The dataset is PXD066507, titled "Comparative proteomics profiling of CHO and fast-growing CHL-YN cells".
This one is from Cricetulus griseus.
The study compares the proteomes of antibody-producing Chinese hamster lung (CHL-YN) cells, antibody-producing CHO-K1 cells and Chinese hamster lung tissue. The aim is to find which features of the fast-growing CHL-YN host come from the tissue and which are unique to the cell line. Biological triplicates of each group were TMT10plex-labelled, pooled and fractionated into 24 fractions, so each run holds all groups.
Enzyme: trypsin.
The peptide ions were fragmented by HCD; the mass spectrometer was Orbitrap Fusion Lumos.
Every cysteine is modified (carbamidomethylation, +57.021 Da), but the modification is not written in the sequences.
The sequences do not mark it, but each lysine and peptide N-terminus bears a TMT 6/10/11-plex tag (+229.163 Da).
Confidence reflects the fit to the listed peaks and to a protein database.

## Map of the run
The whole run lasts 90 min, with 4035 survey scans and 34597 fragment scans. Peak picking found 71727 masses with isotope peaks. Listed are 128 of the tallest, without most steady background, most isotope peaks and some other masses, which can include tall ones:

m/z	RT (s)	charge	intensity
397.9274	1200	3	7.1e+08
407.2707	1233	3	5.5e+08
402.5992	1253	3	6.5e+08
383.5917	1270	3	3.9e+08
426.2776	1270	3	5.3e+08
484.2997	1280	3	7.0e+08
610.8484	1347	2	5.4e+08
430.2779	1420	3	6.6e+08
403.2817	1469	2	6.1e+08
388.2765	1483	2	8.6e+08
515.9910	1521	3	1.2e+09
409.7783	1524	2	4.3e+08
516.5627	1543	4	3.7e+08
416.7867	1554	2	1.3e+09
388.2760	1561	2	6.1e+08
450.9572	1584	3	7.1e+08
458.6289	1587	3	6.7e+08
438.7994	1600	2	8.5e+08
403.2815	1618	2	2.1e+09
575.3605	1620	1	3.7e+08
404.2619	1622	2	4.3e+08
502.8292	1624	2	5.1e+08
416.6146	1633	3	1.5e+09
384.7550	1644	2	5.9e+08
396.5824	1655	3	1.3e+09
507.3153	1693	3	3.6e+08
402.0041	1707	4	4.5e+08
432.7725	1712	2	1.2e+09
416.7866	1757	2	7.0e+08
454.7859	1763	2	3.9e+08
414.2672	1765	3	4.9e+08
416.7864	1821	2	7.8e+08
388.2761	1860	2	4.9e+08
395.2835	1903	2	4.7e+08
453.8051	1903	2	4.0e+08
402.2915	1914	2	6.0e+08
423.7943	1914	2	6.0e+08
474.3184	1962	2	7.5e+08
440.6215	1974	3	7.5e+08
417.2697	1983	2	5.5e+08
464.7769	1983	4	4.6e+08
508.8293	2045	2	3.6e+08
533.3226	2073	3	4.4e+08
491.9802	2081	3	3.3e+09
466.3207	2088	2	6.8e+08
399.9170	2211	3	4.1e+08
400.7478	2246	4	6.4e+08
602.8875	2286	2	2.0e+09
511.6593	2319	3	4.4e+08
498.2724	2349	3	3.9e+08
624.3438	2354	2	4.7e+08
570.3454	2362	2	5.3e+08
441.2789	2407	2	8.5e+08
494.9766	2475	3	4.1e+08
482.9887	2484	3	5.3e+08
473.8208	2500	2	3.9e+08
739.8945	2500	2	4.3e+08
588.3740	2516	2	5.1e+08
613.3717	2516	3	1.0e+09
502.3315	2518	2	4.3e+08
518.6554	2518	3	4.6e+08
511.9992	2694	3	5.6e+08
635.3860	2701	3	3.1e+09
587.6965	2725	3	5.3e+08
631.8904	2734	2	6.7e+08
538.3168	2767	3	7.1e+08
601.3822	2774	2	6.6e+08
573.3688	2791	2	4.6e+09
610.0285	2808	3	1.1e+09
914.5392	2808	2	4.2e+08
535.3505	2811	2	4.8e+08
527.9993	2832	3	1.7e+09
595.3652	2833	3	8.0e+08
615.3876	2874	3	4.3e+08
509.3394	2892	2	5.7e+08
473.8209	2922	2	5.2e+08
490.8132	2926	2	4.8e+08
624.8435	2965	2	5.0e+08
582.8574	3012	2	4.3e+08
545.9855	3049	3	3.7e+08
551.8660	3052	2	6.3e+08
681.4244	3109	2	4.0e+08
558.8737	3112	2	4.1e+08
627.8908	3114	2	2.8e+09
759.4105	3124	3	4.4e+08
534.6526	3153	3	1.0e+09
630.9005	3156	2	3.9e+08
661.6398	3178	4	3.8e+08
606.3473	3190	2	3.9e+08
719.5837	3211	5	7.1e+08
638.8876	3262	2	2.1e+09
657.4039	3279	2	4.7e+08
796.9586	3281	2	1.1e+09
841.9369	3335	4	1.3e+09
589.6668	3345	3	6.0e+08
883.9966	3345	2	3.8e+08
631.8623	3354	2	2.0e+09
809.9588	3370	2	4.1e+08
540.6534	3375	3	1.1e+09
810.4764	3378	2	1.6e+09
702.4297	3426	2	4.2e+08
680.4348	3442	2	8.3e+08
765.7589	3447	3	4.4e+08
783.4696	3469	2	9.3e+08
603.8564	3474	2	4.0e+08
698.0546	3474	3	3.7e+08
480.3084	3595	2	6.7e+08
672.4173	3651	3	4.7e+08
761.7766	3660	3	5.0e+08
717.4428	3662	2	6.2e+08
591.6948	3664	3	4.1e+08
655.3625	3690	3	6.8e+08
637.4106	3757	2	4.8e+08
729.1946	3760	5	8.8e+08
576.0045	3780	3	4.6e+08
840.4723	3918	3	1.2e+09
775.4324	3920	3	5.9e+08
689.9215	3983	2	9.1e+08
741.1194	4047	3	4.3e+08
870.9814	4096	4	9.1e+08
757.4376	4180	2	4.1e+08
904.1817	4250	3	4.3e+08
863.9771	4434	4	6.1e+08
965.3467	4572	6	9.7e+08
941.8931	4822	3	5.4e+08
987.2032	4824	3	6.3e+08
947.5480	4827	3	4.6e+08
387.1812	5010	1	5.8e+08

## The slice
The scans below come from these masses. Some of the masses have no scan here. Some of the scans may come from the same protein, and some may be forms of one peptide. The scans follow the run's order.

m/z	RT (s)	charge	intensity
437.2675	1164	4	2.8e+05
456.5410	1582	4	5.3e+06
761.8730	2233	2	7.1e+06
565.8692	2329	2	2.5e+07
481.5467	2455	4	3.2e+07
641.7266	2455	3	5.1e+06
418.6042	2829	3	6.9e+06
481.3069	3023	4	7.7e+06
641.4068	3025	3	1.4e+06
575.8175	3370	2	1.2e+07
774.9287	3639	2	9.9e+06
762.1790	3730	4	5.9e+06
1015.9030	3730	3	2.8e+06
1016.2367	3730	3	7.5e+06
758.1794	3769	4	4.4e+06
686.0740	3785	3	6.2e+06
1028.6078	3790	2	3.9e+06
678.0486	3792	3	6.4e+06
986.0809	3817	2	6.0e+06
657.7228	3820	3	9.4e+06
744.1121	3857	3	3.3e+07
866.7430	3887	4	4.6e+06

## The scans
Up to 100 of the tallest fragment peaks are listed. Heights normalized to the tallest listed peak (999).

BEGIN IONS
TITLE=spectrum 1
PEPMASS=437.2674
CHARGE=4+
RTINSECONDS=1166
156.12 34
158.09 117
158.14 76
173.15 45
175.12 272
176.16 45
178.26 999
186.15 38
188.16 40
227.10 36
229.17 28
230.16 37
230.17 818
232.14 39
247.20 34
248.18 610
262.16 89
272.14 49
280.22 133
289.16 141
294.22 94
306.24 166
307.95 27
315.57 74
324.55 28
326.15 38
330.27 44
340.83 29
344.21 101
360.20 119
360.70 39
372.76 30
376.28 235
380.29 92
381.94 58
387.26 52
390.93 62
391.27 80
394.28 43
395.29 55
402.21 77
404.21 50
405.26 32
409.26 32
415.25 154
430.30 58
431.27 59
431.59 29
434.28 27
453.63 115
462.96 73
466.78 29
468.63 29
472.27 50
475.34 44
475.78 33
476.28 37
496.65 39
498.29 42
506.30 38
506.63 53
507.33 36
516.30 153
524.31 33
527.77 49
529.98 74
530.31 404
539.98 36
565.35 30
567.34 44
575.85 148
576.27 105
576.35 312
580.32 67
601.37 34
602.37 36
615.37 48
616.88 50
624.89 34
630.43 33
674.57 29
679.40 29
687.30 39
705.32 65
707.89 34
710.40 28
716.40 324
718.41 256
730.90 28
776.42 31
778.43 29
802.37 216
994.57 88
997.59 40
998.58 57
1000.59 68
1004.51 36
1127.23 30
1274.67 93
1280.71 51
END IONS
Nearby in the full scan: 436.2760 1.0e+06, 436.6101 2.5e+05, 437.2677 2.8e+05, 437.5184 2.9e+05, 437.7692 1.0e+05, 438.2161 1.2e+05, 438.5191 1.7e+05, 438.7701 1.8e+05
Leading candidate: KKPESEQGR
Assignment confidence: fairly confident, 90%
Could also be: none close
Explained peaks: y1+ = 175.12 | y2+ = 232.14 | y3+ = 360.20 | y5+ = 576.27 | y6+ = 705.32 | y7+ = 802.37 | y8++ = 580.32 | b1++ = 294.22 | b2+++ = 315.57 | b4+++ = 390.93 | b6+++ = 462.96 | y1-NH3+ = 158.09 | y6-H2O+ = 687.30 | whole tag = 230.17 | b4+++ isotope = 391.27

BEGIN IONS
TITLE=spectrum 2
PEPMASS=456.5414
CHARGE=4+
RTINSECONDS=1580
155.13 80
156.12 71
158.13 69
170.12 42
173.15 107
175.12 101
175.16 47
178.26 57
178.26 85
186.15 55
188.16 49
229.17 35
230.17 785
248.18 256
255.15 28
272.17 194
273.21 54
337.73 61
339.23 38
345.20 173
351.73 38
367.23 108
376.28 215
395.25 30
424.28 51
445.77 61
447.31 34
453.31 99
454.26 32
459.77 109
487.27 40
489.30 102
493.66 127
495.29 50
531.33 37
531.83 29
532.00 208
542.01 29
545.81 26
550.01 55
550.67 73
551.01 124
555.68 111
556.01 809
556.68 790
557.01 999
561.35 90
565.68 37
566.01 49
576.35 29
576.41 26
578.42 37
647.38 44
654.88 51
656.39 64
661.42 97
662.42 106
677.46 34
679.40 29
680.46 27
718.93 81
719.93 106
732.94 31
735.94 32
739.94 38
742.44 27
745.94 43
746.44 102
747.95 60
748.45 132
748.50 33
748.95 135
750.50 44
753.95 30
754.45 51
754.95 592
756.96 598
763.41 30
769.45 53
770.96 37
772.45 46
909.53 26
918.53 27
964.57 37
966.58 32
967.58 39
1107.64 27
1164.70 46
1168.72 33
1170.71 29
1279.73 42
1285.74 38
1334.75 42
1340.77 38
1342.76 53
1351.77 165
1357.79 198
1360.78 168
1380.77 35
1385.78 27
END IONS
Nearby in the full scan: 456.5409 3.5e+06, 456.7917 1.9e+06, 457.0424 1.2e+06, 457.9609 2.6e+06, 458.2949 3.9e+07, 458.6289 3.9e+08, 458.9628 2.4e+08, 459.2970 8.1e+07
Leading candidate: DKSEATKK
Assignment confidence: fairly confident, 90%
Could also be: none close
Explained peaks: y1+ = 376.28 | y4++ = 453.31 | y6++ = 561.35 | y7+++ = 493.66 | b1+ = 345.20 | b2++ = 351.73 | b3++ = 395.25 | b4+ = 918.53 | b4++ = 459.77 | b5++ = 495.29 | b6++ = 545.81 | b3-NH3+ = 772.45 | whole tag = 230.17

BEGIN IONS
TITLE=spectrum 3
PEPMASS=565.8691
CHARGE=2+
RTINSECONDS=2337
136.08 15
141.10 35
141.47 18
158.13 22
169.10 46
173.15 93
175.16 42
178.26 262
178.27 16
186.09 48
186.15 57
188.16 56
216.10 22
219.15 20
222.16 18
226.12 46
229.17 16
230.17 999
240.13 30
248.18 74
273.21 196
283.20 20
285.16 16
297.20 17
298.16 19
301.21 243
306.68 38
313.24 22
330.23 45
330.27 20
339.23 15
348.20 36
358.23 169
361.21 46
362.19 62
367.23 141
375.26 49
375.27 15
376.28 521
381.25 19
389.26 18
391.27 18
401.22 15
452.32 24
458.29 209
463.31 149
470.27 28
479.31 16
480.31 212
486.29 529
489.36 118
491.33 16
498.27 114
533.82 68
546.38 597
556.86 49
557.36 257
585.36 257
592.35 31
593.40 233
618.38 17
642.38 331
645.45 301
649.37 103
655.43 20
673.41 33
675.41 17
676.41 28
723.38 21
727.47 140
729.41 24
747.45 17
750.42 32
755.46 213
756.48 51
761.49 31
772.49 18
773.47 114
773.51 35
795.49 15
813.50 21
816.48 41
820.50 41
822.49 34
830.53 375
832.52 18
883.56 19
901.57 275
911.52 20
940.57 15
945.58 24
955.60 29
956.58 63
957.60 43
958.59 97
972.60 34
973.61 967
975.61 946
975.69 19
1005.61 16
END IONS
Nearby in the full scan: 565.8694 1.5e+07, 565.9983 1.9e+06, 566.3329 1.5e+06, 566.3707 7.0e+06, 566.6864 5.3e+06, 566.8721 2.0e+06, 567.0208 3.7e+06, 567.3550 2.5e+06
Leading candidate: AGQVGLK
Assignment confidence: confident, 99%
Could also be: none close
Explained peaks: y1+ = 376.28 | y2+ = 489.36 | y3+ = 546.38 | y4+ = 645.45 | y5+ = 773.51 | y6+ = 830.53 | b1+ = 301.21 | b2+ = 358.23 | b3+ = 486.29 | b4+ = 585.36 | b5+ = 642.38 | b6+ = 755.46 | y5-NH3+ = 756.48 | y6-NH3+ = 813.50 | a1+ = 273.21 | a2+ = 330.23 | a3+ = 458.29 | a6+ = 727.47 | precursor-H2O++ = 556.86 | precursor-NH3++ = 557.36 | GQ internal = 186.09 | GQV internal = 285.16 | whole tag = 230.17

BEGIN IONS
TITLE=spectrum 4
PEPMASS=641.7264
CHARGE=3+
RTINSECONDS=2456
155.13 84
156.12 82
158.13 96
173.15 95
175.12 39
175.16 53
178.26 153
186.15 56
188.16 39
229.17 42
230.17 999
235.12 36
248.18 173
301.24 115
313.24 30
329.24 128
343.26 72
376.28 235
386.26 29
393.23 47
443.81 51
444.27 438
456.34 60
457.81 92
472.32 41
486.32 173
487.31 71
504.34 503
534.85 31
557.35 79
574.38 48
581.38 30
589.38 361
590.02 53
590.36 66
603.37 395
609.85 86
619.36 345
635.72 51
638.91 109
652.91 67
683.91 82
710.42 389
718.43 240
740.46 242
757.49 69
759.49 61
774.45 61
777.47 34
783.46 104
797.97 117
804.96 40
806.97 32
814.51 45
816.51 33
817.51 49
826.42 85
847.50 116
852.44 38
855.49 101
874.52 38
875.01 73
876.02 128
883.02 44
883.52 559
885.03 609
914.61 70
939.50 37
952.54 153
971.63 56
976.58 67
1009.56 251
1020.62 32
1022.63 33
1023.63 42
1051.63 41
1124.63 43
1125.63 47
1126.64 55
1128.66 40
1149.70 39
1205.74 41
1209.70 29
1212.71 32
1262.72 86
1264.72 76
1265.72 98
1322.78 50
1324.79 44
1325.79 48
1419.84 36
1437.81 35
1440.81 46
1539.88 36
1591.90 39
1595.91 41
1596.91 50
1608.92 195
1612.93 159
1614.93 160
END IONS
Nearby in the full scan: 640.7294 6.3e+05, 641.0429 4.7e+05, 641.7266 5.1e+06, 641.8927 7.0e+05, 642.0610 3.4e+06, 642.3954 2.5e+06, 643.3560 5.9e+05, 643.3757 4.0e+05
Leading candidate: VDLKGPHVDQK
Assignment confidence: confident, 99%
Could also be: none close
Explained peaks: y1+ = 376.28 | y2+ = 504.34 | y3+ = 619.36 | y4+ = 718.43 | y5+ = 855.49 | y6+ = 952.54 | y7+ = 1009.56 | y8++ = 683.91 | y9++ = 740.46 | y10++ = 797.97 | b1+ = 329.24 | b2+ = 444.27 | b3+ = 557.35 | b4+ = 914.61 | b4++ = 457.81 | b5+ = 971.63 | b5++ = 486.32 | b6++ = 534.85 | b7+ = 1205.74 | b7++ = 603.37 | b8++ = 652.91 | b9+ = 1419.84 | b9++ = 710.42 | b10++ = 774.45 | y2-NH3+ = 487.31 | a1+ = 301.24 | precursor-H2O+++ = 635.72 | whole tag = 230.17

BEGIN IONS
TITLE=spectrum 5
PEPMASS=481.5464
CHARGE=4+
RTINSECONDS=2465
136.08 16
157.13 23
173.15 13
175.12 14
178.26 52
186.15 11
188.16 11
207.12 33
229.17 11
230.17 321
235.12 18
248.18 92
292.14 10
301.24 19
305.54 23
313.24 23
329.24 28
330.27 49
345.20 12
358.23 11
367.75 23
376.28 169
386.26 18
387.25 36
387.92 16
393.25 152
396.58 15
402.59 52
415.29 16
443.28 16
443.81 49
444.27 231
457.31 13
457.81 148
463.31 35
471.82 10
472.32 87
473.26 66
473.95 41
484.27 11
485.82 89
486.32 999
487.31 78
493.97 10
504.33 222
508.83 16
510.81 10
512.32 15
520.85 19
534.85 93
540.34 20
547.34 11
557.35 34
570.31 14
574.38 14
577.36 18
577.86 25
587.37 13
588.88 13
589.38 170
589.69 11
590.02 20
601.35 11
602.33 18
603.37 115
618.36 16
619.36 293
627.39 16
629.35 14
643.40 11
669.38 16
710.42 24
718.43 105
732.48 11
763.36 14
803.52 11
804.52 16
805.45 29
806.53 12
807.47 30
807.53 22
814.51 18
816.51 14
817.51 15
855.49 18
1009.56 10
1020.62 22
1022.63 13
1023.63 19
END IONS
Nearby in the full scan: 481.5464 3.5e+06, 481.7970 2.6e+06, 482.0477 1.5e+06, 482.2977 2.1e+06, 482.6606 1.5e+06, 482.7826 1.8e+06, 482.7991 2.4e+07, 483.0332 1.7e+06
The same neutral mass as scan 4, at another charge and at about the same time. The peaks in common include that scan's b7++, b9++, y1+, y2+, y3+, y4+, y5+ and y7+.
Leading candidate: VDLKGPHVDQK
Assignment confidence: confident, 99%
Could also be: none close
Explained peaks: y1+ = 376.28 | y2+ = 504.33 | y3+ = 619.36 | y4+ = 718.43 | y5+ = 855.49 | y7+ = 1009.56 | y9+++ = 493.97 | b1+ = 329.24 | b2+ = 444.27 | b3+ = 557.35 | b4++ = 457.81 | b5++ = 486.32 | b6++ = 534.85 | b7++ = 603.37 | b7+++ = 402.59 | b9++ = 710.42 | b9+++ = 473.95 | y2-NH3+ = 487.31 | y3-H2O+ = 601.35 | y3-NH3+ = 602.33 | a1+ = 301.24 | PH-CO internal = 207.12 | PH internal = 235.12 | GPH internal = 292.14 | KG internal = 415.29 | DLKG internal = 643.40 | whole tag = 230.17

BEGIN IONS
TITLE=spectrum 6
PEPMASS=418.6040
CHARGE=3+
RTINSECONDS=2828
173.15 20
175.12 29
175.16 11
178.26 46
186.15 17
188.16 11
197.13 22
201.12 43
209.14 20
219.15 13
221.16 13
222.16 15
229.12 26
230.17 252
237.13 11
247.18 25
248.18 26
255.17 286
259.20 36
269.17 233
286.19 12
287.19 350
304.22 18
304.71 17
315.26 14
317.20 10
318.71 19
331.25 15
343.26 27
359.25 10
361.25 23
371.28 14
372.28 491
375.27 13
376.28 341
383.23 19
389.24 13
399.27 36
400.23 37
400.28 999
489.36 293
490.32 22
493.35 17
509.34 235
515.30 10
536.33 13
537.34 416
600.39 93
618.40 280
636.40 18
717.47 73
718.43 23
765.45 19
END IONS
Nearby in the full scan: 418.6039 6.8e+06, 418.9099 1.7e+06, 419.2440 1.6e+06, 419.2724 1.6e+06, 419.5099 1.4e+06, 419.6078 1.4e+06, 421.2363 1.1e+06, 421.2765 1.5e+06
Leading candidate: GLHVELK
Assignment confidence: confident, 99%
Could also be: none close
Explained peaks: y1+ = 376.28 | y2+ = 489.36 | y3+ = 618.40 | y4+ = 717.47 | b1+ = 287.19 | b2+ = 400.28 | b3+ = 537.34 | b3++ = 269.17 | b4+ = 636.40 | b4++ = 318.71 | b5+ = 765.45 | b5++ = 383.23 | y1-NH3+ = 359.25 | y3-H2O+ = 600.39 | a1+ = 259.20 | a2+ = 372.28 | a3+ = 509.34 | VE-CO internal = 201.12 | HV-CO internal = 209.14 | VE internal = 229.12 | HV internal = 237.13 | whole tag = 230.17

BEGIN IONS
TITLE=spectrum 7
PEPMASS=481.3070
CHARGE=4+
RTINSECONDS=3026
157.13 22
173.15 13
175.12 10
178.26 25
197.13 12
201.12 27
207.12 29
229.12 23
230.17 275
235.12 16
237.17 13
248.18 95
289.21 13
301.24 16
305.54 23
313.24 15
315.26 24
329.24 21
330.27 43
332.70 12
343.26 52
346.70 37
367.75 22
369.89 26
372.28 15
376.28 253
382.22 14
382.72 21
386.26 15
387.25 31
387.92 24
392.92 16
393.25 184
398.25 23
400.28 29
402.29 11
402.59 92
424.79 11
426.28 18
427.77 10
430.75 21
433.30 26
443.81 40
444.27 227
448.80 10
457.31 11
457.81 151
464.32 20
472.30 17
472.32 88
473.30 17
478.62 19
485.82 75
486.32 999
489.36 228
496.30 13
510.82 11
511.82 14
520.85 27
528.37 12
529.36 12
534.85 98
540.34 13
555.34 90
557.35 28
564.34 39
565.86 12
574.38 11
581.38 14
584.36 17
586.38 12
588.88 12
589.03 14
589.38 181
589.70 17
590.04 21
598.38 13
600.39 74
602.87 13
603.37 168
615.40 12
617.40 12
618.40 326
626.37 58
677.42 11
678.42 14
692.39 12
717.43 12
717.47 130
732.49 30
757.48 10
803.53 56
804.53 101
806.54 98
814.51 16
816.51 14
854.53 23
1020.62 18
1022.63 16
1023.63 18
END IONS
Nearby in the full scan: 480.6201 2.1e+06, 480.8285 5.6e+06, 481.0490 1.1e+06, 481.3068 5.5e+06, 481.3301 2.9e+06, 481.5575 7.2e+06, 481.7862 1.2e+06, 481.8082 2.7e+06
Leading candidate: VDLKGPHVELK
Assignment confidence: confident, 99%
Could also be: none close
Explained peaks: y1+ = 376.28 | y2+ = 489.36 | y3+ = 618.40 | y4+ = 717.47 | y5+ = 854.53 | y5++ = 427.77 | b1+ = 329.24 | b2+ = 444.27 | b3+ = 557.35 | b4++ = 457.81 | b5++ = 486.32 | b6++ = 534.85 | b7++ = 603.37 | b7+++ = 402.59 | b9++ = 717.43 | b9+++ = 478.62 | y3-H2O+ = 600.39 | b4-H2O++ = 448.80 | a1+ = 301.24 | a3+ = 529.36 | DL-CO internal = 201.12 | PH-CO internal = 207.12 | DL internal = 229.12 | PH internal = 235.12 | LKG internal = 528.37 | whole tag = 230.17

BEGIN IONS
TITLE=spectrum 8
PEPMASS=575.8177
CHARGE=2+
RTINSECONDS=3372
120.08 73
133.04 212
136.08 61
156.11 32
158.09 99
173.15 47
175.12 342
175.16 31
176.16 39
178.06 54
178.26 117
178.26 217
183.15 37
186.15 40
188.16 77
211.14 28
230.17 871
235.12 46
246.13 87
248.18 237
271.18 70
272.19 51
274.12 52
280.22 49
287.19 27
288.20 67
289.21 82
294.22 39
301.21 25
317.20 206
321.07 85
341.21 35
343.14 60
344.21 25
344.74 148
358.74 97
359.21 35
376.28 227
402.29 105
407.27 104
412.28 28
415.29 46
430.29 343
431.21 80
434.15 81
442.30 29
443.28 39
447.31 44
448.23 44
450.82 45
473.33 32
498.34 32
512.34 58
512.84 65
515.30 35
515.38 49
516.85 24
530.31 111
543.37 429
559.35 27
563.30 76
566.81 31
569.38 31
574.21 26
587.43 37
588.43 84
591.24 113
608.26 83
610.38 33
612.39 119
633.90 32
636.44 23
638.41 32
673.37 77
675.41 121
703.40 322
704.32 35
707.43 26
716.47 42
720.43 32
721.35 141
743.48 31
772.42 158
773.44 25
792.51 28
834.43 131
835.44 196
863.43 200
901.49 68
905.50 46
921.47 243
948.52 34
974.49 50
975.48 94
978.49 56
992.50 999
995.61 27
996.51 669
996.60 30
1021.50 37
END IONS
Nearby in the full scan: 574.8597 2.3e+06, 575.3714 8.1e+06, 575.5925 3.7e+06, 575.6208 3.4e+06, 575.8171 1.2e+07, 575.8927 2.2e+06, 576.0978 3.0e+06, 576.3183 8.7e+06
Leading candidate: SILCCLR
Assignment confidence: confident, 99%
Could also be: none close
Explained peaks: y1+ = 175.12 | y2+ = 288.20 | y3+ = 448.23 | y4+ = 608.26 | y5+ = 721.35 | y6+ = 834.43 | b1+ = 317.20 | b2+ = 430.29 | b3+ = 543.37 | b4+ = 703.40 | b5+ = 863.43 | y1-NH3+ = 158.09 | y2-NH3+ = 271.18 | y3-NH3+ = 431.21 | y4-NH3+ = 591.24 | y5-NH3+ = 704.32 | b2-H2O+ = 412.28 | a1+ = 289.21 | a2+ = 402.29 | a3+ = 515.38 | a4+ = 675.41 | a5+ = 835.44 | precursor-H2O++ = 566.81 | LCC internal = 434.15 | imm(C(cam)) = 133.04 | whole tag = 230.17

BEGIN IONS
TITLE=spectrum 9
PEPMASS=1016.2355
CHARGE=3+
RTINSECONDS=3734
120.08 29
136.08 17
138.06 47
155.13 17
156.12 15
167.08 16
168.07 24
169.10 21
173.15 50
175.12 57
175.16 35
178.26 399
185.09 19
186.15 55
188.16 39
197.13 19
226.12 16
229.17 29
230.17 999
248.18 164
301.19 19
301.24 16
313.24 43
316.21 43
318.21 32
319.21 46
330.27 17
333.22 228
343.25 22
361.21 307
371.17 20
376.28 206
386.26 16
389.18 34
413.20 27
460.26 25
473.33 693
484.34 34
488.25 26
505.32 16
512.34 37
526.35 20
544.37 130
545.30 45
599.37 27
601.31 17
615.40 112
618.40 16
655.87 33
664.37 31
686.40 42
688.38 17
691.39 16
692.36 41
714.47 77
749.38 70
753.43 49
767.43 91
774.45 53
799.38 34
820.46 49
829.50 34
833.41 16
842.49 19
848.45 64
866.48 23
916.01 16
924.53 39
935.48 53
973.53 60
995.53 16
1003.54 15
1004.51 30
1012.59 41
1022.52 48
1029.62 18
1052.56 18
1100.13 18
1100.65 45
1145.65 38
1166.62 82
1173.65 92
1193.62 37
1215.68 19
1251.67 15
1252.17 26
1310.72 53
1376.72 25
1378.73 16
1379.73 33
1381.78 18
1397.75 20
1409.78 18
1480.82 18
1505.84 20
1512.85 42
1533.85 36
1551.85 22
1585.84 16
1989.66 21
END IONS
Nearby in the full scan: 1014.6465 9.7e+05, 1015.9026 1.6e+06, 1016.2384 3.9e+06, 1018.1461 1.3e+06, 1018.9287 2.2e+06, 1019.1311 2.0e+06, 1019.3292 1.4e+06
Leading candidate: MPSFGVSSPGKPTVDASLDVAAPK selected as M+1
Assignment confidence: confident, 99%
Could also be: none close
Explained peaks: y1+ = 376.28 | y2+ = 473.33 | y3+ = 544.37 | y4+ = 615.40 | y5+ = 714.47 | y6+ = 829.50 | y8+ = 1029.62 | y9+ = 1100.65 | y10+ = 1215.68 | y13+ = 1512.85 | y16++ = 1012.59 | b1+ = 361.21 | b3+ = 545.30 | b4+ = 692.36 | b5+ = 749.38 | b6+ = 848.45 | b7+ = 935.48 | b8+ = 1022.52 | b11+ = 1533.85 | b11++ = 767.43 | b13++ = 866.48 | b14++ = 916.01 | b15++ = 973.53 | b17++ = 1052.56 | b19++ = 1166.62 | b21++ = 1251.67 | y3-H2O+ = 526.35 | b8-H2O+ = 1004.51 | a1+ = 333.22 | a4+ = 664.37 | a6+ = 820.46 | PS-H2O internal = 167.08 | AP internal = 169.10 | PS internal = 185.09 | PSFG internal = 389.18 | PTVD internal = 413.20 | PSFGV internal = 488.25 | PGK internal = 512.34 | SPGK internal = 599.37 | imm(F) = 120.08 | whole tag = 230.17 | b21++ isotope = 1252.17

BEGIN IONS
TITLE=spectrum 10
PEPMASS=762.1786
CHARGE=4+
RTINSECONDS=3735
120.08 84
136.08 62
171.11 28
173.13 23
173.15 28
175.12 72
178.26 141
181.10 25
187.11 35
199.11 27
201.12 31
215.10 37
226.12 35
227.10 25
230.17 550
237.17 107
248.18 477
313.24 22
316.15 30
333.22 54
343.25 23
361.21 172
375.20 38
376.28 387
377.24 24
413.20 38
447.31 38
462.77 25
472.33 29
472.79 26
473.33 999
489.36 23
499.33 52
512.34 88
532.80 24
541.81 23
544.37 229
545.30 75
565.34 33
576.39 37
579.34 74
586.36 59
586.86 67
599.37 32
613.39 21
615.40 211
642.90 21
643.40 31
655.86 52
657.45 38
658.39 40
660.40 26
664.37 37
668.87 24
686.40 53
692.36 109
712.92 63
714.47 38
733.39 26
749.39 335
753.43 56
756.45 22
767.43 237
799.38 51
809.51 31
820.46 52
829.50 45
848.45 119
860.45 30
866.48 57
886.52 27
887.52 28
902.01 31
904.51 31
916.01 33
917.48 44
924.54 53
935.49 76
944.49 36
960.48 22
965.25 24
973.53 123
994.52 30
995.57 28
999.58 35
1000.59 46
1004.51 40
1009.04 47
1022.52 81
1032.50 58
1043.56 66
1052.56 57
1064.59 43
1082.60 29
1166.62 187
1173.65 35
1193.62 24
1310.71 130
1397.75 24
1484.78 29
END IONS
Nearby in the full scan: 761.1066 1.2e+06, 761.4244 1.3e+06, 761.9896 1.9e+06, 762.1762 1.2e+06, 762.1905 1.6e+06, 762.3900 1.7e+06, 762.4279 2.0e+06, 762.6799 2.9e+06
Leading candidate: MPSFGVSSPGKPTVDASLDVAAPK
Assignment confidence: confident, 99%
Could also be: none close
Explained peaks: y1+ = 376.28 | y2+ = 473.33 | y2++ = 237.17 | y3+ = 544.37 | y4+ = 615.40 | y5+ = 714.47 | y6+ = 829.50 | b1+ = 361.21 | b3+ = 545.30 | b4+ = 692.36 | b5+ = 749.39 | b6+ = 848.45 | b7+ = 935.49 | b8+ = 1022.52 | b11++ = 767.43 | b13++ = 866.48 | b14++ = 916.01 | b15++ = 973.53 | b16++ = 1009.04 | b17++ = 1052.56 | b19++ = 1166.62 | b7-H2O+ = 917.48 | b8-H2O+ = 1004.51 | b17-H2O++ = 1043.56 | a1+ = 333.22 | a4+ = 664.37 | a6+ = 820.46 | a8+ = 994.52 | VA internal = 171.11 | TV-CO internal = 173.13 | PT-H2O internal = 181.10 | VS internal = 187.11 | PT internal = 199.11 | TV internal = 201.12 | VD internal = 215.10 | TVD internal = 316.15 | PTVD internal = 413.20 | PGK internal = 512.34 | SPGK internal = 599.37 | GKPT internal = 613.39 | PGKPTV internal = 809.51 | imm(F) = 120.08 | whole tag = 230.17

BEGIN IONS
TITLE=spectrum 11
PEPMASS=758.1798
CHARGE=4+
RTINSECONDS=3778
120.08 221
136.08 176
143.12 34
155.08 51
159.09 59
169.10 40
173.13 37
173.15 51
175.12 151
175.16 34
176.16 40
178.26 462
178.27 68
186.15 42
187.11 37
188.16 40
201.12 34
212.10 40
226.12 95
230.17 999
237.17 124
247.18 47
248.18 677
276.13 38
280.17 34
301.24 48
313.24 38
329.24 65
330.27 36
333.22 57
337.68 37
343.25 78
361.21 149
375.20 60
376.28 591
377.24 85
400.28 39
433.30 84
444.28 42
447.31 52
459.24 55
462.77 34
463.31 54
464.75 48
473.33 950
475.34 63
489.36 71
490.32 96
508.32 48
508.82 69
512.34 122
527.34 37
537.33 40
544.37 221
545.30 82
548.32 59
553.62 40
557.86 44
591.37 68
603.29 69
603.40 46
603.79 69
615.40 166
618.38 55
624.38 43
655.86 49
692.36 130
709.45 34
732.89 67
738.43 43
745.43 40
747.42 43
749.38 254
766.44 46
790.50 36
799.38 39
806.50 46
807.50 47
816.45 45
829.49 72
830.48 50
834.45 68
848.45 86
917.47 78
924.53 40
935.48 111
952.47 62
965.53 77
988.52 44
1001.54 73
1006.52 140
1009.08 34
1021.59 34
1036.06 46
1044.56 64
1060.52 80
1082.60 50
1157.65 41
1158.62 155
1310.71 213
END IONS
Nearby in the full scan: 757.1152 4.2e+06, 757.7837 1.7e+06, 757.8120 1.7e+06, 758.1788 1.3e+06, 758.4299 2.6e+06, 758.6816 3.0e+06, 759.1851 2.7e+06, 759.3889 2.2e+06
Leading candidate: MPSFGVSAPGKPTVDASLDVAAPK
Assignment confidence: confident, 99%
Could also be: none close
Explained peaks: y1+ = 376.28 | y2+ = 473.33 | y2++ = 237.17 | y3+ = 544.37 | y4+ = 615.40 | y6+ = 829.49 | b1+ = 361.21 | b3+ = 545.30 | b4+ = 692.36 | b5+ = 749.38 | b6+ = 848.45 | b7+ = 935.48 | b8+ = 1006.52 | b15++ = 965.53 | b17++ = 1044.56 | b19++ = 1158.62 | y3-NH3+ = 527.34 | b7-H2O+ = 917.47 | b8-H2O+ = 988.52 | b17-NH3++ = 1036.06 | a1+ = 333.22 | APG internal = 226.12 | PGK internal = 512.34 | imm(F) = 120.08 | whole tag = 230.17

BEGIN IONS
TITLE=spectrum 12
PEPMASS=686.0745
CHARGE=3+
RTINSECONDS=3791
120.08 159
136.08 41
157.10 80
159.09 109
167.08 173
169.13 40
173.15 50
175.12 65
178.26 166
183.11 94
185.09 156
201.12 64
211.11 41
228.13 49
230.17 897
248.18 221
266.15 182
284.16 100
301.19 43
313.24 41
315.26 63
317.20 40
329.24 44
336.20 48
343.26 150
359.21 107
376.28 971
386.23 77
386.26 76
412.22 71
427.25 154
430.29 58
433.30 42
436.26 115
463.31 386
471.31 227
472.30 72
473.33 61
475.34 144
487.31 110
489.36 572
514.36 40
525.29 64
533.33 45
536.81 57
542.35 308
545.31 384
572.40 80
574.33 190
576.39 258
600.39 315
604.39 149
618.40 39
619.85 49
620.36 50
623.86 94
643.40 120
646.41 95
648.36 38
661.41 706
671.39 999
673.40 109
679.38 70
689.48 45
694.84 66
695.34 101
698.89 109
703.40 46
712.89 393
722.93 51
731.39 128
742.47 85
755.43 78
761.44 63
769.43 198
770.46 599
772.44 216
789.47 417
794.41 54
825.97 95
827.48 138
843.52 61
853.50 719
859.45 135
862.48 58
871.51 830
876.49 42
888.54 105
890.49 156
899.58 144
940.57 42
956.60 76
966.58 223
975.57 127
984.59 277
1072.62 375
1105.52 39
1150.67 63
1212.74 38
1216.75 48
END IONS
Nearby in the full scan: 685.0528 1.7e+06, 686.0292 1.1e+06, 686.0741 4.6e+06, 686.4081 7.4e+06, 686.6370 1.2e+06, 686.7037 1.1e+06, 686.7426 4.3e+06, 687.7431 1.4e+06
Leading candidate: LQAEVTLPSVQGDLK
Assignment confidence: confident, 99%
Could also be: none close
Explained peaks: y1+ = 376.28 | y2+ = 489.36 | y3+ = 604.39 | y4+ = 661.41 | y5+ = 789.47 | y6+ = 888.54 | y7+ = 975.57 | y8+ = 1072.62 | y8++ = 536.81 | b1+ = 343.26 | b2+ = 471.31 | b3+ = 542.35 | b4+ = 671.39 | b5+ = 770.46 | b6+ = 871.51 | b7+ = 984.59 | y4-H2O+ = 643.40 | y5-NH3+ = 772.44 | y5-H2O++ = 386.23 | y6-NH3++ = 436.26 | b6-H2O+ = 853.50 | b7-H2O+ = 966.58 | b9-H2O+ = 1150.67 | a1+ = 315.26 | a3+ = 514.36 | a5+ = 742.47 | a6+ = 843.52 | a7+ = 956.60 | PS-CO internal = 157.10 | PS-H2O internal = 167.08 | VT-H2O internal = 183.11 | PS internal = 185.09 | VT internal = 201.12 | VQ internal = 228.13 | PSV-H2O internal = 266.15 | PSV internal = 284.16 | PSVQ internal = 412.22 | whole tag = 230.17

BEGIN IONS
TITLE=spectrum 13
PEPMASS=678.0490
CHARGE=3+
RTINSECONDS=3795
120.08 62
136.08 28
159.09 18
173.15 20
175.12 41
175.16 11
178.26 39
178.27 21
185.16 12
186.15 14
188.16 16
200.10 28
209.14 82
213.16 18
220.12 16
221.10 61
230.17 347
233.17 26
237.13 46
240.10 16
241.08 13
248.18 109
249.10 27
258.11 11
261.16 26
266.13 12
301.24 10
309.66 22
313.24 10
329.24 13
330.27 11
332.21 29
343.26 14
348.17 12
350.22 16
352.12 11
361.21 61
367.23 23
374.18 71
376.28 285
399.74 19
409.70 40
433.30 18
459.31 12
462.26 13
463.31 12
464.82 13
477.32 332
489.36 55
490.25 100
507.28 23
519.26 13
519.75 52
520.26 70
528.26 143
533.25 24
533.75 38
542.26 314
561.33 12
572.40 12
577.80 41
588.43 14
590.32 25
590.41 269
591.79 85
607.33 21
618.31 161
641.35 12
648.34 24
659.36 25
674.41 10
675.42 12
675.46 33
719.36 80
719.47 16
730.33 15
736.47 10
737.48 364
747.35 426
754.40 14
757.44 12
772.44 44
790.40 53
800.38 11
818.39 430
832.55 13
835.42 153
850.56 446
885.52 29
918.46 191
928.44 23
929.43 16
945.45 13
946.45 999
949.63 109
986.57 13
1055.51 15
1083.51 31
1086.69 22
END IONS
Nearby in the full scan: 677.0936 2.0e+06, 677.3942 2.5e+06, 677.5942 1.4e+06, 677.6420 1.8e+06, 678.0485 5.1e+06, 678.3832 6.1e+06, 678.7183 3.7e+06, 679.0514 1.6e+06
Leading candidate: MEQEAQHVLFLTK
Assignment confidence: confident, 99%
Could also be: none close
Explained peaks: y1+ = 376.28 | y2+ = 477.32 | y3+ = 590.41 | y4+ = 737.48 | y5+ = 850.56 | y6+ = 949.63 | y7+ = 1086.69 | b1+ = 361.21 | b2+ = 490.25 | b3+ = 618.31 | b4+ = 747.35 | b5+ = 818.39 | b6+ = 946.45 | b7+ = 1083.51 | b7++ = 542.26 | b8++ = 591.79 | b9++ = 648.34 | y2-H2O+ = 459.31 | y3-H2O+ = 572.40 | y4-H2O+ = 719.47 | y5-H2O+ = 832.55 | b4-NH3+ = 730.33 | b5-H2O+ = 800.38 | b6-H2O+ = 928.44 | b6-NH3+ = 929.43 | b7-H2O++ = 533.25 | b7-NH3++ = 533.75 | a2+ = 462.26 | a3+ = 590.32 | a4+ = 719.36 | a5+ = 790.40 | a6+ = 918.46 | a7+ = 1055.51 | VL-CO internal = 185.16 | AQ internal = 200.10 | HV-CO internal = 209.14 | VL internal = 213.16 | LF-CO internal = 233.17 | HV internal = 237.13 | EQ-H2O internal = 240.10 | EQ internal = 258.11 | LF internal = 261.16 | QH internal = 266.13 | HVL internal = 350.22 | imm(F) = 120.08 | whole tag = 230.17
Probably co-isolated: VDQSILTGESVSVIK/3 at m/z 678.40, with y2+ = 489.36 | y3+ = 588.43 | b4+ = 659.36 | y4+ = 675.46 | b5+ = 772.44 | b6+ = 885.52 | b7+ = 986.57

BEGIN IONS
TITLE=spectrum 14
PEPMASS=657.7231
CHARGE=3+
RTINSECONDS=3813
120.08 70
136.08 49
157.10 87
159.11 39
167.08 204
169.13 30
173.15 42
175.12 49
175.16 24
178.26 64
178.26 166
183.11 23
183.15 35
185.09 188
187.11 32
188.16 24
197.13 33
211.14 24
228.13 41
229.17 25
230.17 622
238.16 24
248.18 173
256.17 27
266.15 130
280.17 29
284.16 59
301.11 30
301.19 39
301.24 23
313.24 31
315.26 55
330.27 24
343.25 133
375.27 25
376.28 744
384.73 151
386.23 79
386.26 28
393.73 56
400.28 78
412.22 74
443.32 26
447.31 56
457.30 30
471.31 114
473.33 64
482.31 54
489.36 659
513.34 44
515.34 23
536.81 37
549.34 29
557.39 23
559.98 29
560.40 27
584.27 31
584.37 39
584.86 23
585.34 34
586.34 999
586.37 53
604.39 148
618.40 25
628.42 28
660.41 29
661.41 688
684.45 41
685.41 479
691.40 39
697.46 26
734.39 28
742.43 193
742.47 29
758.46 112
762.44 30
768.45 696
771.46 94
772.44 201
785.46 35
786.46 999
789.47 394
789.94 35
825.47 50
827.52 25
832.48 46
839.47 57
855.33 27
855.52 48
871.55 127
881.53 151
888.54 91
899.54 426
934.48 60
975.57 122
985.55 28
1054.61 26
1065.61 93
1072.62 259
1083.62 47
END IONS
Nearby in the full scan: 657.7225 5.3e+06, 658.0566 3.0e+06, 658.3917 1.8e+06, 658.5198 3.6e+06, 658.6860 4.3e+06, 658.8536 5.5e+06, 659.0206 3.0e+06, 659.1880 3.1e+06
Leading candidate: LGADVTLPSVQGDLK
Assignment confidence: confident, 99%
Could also be: none close
Explained peaks: y1+ = 376.28 | y2+ = 489.36 | y3+ = 604.39 | y4+ = 661.41 | y5+ = 789.47 | y6+ = 888.54 | y7+ = 975.57 | y8+ = 1072.62 | y8++ = 536.81 | b1+ = 343.25 | b2+ = 400.28 | b3+ = 471.31 | b4+ = 586.34 | b5+ = 685.41 | b6+ = 786.46 | b7+ = 899.54 | b9+ = 1083.62 | y3-H2O+ = 586.37 | y5-H2O+ = 771.46 | y5-NH3+ = 772.44 | y5-H2O++ = 386.23 | y8-H2O+ = 1054.61 | b6-H2O+ = 768.45 | b7-H2O+ = 881.53 | b9-H2O+ = 1065.61 | a1+ = 315.26 | a3+ = 443.32 | a6+ = 758.46 | a7+ = 871.55 | PS-CO internal = 157.10 | SV-CO internal = 159.11 | PS-H2O internal = 167.08 | LP-CO internal = 183.15 | PS internal = 185.09 | SV internal = 187.11 | LP internal = 211.14 | VQ internal = 228.13 | PSV-H2O internal = 266.15 | PSV internal = 284.16 | QGD internal = 301.11 | PSVQ internal = 412.22 | PSVQGD internal = 584.27 | whole tag = 230.17

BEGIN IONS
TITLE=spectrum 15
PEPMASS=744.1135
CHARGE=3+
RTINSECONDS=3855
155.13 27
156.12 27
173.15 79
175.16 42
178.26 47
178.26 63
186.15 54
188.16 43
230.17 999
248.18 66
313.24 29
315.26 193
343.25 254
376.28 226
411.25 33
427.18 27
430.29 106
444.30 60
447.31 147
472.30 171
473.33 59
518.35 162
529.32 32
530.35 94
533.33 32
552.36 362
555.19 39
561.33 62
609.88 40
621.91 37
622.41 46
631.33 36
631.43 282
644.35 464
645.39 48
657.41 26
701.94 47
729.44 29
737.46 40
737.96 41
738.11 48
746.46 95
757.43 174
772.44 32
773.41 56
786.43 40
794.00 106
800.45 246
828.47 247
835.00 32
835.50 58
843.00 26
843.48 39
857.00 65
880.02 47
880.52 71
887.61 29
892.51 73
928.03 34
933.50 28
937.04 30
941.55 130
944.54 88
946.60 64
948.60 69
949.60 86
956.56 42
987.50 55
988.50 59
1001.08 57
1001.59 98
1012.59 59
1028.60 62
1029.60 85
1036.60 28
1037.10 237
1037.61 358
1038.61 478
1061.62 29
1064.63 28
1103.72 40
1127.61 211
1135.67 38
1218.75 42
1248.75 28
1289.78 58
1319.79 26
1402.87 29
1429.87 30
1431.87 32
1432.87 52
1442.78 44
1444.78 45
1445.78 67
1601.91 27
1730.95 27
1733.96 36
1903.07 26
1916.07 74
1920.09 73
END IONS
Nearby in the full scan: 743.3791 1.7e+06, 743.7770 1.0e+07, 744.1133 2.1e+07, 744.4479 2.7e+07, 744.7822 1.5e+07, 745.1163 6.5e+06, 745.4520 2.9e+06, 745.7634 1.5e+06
Leading candidate: LEGDLALADKDLAAK
Assignment confidence: confident, 99%
Could also be: none close
Explained peaks: y1+ = 376.28 | y2+ = 447.31 | y3+ = 518.35 | y4+ = 631.43 | y5+ = 746.46 | y6+ = 1103.72 | y6++ = 552.36 | y7+ = 1218.75 | y7++ = 609.88 | y8+ = 1289.78 | y8++ = 645.39 | y9+ = 1402.87 | y9++ = 701.94 | y10++ = 737.46 | y11++ = 794.00 | y13++ = 880.02 | y14++ = 944.54 | b1+ = 343.25 | b2+ = 472.30 | b3+ = 529.32 | b4+ = 644.35 | b5+ = 757.43 | b6+ = 828.47 | b7+ = 941.55 | b8+ = 1012.59 | b9+ = 1127.61 | b11++ = 800.45 | b12++ = 857.00 | b13++ = 892.51 | b14++ = 928.03 | y2-NH3+ = 430.29 | y5-NH3+ = 729.44 | y12-NH3++ = 843.00 | a1+ = 315.26 | a2+ = 444.30 | precursor-H2O+++ = 738.11 | LADK internal = 657.41 | whole tag = 230.17 | y10++ isotope = 737.96 | y13++ isotope = 880.52
Probably co-isolated: ISMPDVDLELKGPK/3 at m/z 743.78, with y2+ = 473.33 | y3+ = 530.35 | b3+ = 561.33 | b5+ = 773.41 | y4+ = 887.61 | b7+ = 987.50

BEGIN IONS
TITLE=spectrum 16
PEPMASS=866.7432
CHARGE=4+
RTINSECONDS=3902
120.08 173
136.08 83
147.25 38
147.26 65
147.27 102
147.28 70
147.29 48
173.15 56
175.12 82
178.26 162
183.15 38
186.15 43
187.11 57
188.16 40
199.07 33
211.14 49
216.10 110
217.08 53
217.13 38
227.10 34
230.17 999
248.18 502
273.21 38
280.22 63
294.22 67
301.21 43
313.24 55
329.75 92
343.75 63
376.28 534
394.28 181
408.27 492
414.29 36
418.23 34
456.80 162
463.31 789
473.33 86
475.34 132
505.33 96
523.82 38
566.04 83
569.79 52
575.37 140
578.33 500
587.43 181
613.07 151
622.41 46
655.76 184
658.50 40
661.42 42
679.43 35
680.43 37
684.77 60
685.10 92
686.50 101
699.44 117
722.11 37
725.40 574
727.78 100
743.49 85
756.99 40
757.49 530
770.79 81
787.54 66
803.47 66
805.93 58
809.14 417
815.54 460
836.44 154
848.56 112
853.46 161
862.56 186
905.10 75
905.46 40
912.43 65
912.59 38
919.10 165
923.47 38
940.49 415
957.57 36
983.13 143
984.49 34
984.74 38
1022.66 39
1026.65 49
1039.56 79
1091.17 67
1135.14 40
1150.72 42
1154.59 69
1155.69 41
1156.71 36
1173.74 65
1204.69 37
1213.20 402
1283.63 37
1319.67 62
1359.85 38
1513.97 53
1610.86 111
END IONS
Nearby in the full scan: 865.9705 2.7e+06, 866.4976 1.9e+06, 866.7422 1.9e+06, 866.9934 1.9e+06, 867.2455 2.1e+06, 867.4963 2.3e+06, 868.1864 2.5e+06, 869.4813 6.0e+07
Leading candidate: KVEPPFKPLLQSEEDVSQFDSK
Assignment confidence: confident, 99%
Could also be: none close
Explained peaks: y1+ = 376.28 | y2+ = 463.31 | y3+ = 578.33 | y4+ = 725.40 | y5+ = 853.46 | y6+ = 940.49 | y7+ = 1039.56 | y8+ = 1154.59 | y9+ = 1283.63 | b1+ = 587.43 | b1++ = 294.22 | b2+ = 686.50 | b2++ = 343.75 | b3+ = 815.54 | b3++ = 408.27 | b4+ = 912.59 | b4++ = 456.80 | b5++ = 505.33 | b6+ = 1156.71 | b7+ = 1513.97 | b7++ = 757.49 | b9++ = 862.56 | b9+++ = 575.37 | b10++ = 919.10 | b10+++ = 613.07 | b11++ = 983.13 | b11+++ = 655.76 | b12++ = 1026.65 | b12+++ = 684.77 | b13++ = 1091.17 | b13+++ = 727.78 | b14++ = 1155.69 | b14+++ = 770.79 | b15++ = 1213.20 | b15+++ = 809.14 | y5-NH3+ = 836.44 | y5-H2O++ = 418.23 | y6-NH3+ = 923.47 | b15-NH3++ = 1204.69 | a2+ = 658.50 | a3+ = 787.54 | PL-CO internal = 183.15 | VS internal = 187.11 | SE-H2O internal = 199.07 | PL internal = 211.14 | QS internal = 216.10 | SE internal = 217.08 | EP internal = 227.10 | PPFK internal = 699.44 | imm(F) = 120.08 | whole tag = 230.17 | b12+++ isotope = 685.10

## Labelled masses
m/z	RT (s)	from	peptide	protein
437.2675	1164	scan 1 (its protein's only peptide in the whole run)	KKPESEQGR	Rgs6 (rests on one peptide)
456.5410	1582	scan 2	DKSEATKK	Ahnak2
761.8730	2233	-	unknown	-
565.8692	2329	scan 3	AGQVGLK	Ahnak2
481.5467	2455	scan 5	VDLKGPHVDQK	Ahnak2
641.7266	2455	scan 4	VDLKGPHVDQK	Ahnak2
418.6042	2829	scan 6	GLHVELK	Ahnak2
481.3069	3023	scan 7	VDLKGPHVELK	Ahnak2
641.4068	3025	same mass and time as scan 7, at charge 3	VDLKGPHVELK	Ahnak2
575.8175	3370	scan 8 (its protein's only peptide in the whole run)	SILCCLR	Ptges3 (rests on one peptide)
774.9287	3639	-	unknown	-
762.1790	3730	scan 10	MPSFGVSSPGKPTVDASLDVAAPK	Ahnak2
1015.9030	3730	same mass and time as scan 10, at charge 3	MPSFGVSSPGKPTVDASLDVAAPK	Ahnak2
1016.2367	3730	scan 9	MPSFGVSSPGKPTVDASLDVAAPK selected as M+1	Ahnak2
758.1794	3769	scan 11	MPSFGVSAPGKPTVDASLDVAAPK	Ahnak2
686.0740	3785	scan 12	LQAEVTLPSVQGDLK	Ahnak2
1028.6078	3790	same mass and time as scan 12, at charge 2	LQAEVTLPSVQGDLK	Ahnak2
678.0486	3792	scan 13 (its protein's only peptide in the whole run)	MEQEAQHVLFLTK	Ccdc137 (rests on one peptide)
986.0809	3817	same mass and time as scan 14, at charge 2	LGADVTLPSVQGDLK	Ahnak2
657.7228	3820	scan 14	LGADVTLPSVQGDLK	Ahnak2
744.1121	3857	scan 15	LEGDLALADKDLAAK	Ahnak2
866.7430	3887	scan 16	KVEPPFKPLLQSEEDVSQFDSK	Rps6kb1

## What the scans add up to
- Scans 2, 3, 4, 5, 6, 7, 9, 10, 11, 12, 14 and 15: 10 peptides of Protein AHNAK2 isoform X2 (Ahnak2, A0A9J7FZR3). These scans cover residues 615-622, 730-740, 776-790, 825-839, 856-862, 900-910, 1141-1179, 2813-2836 and 3086-3092 of its 6223 residues.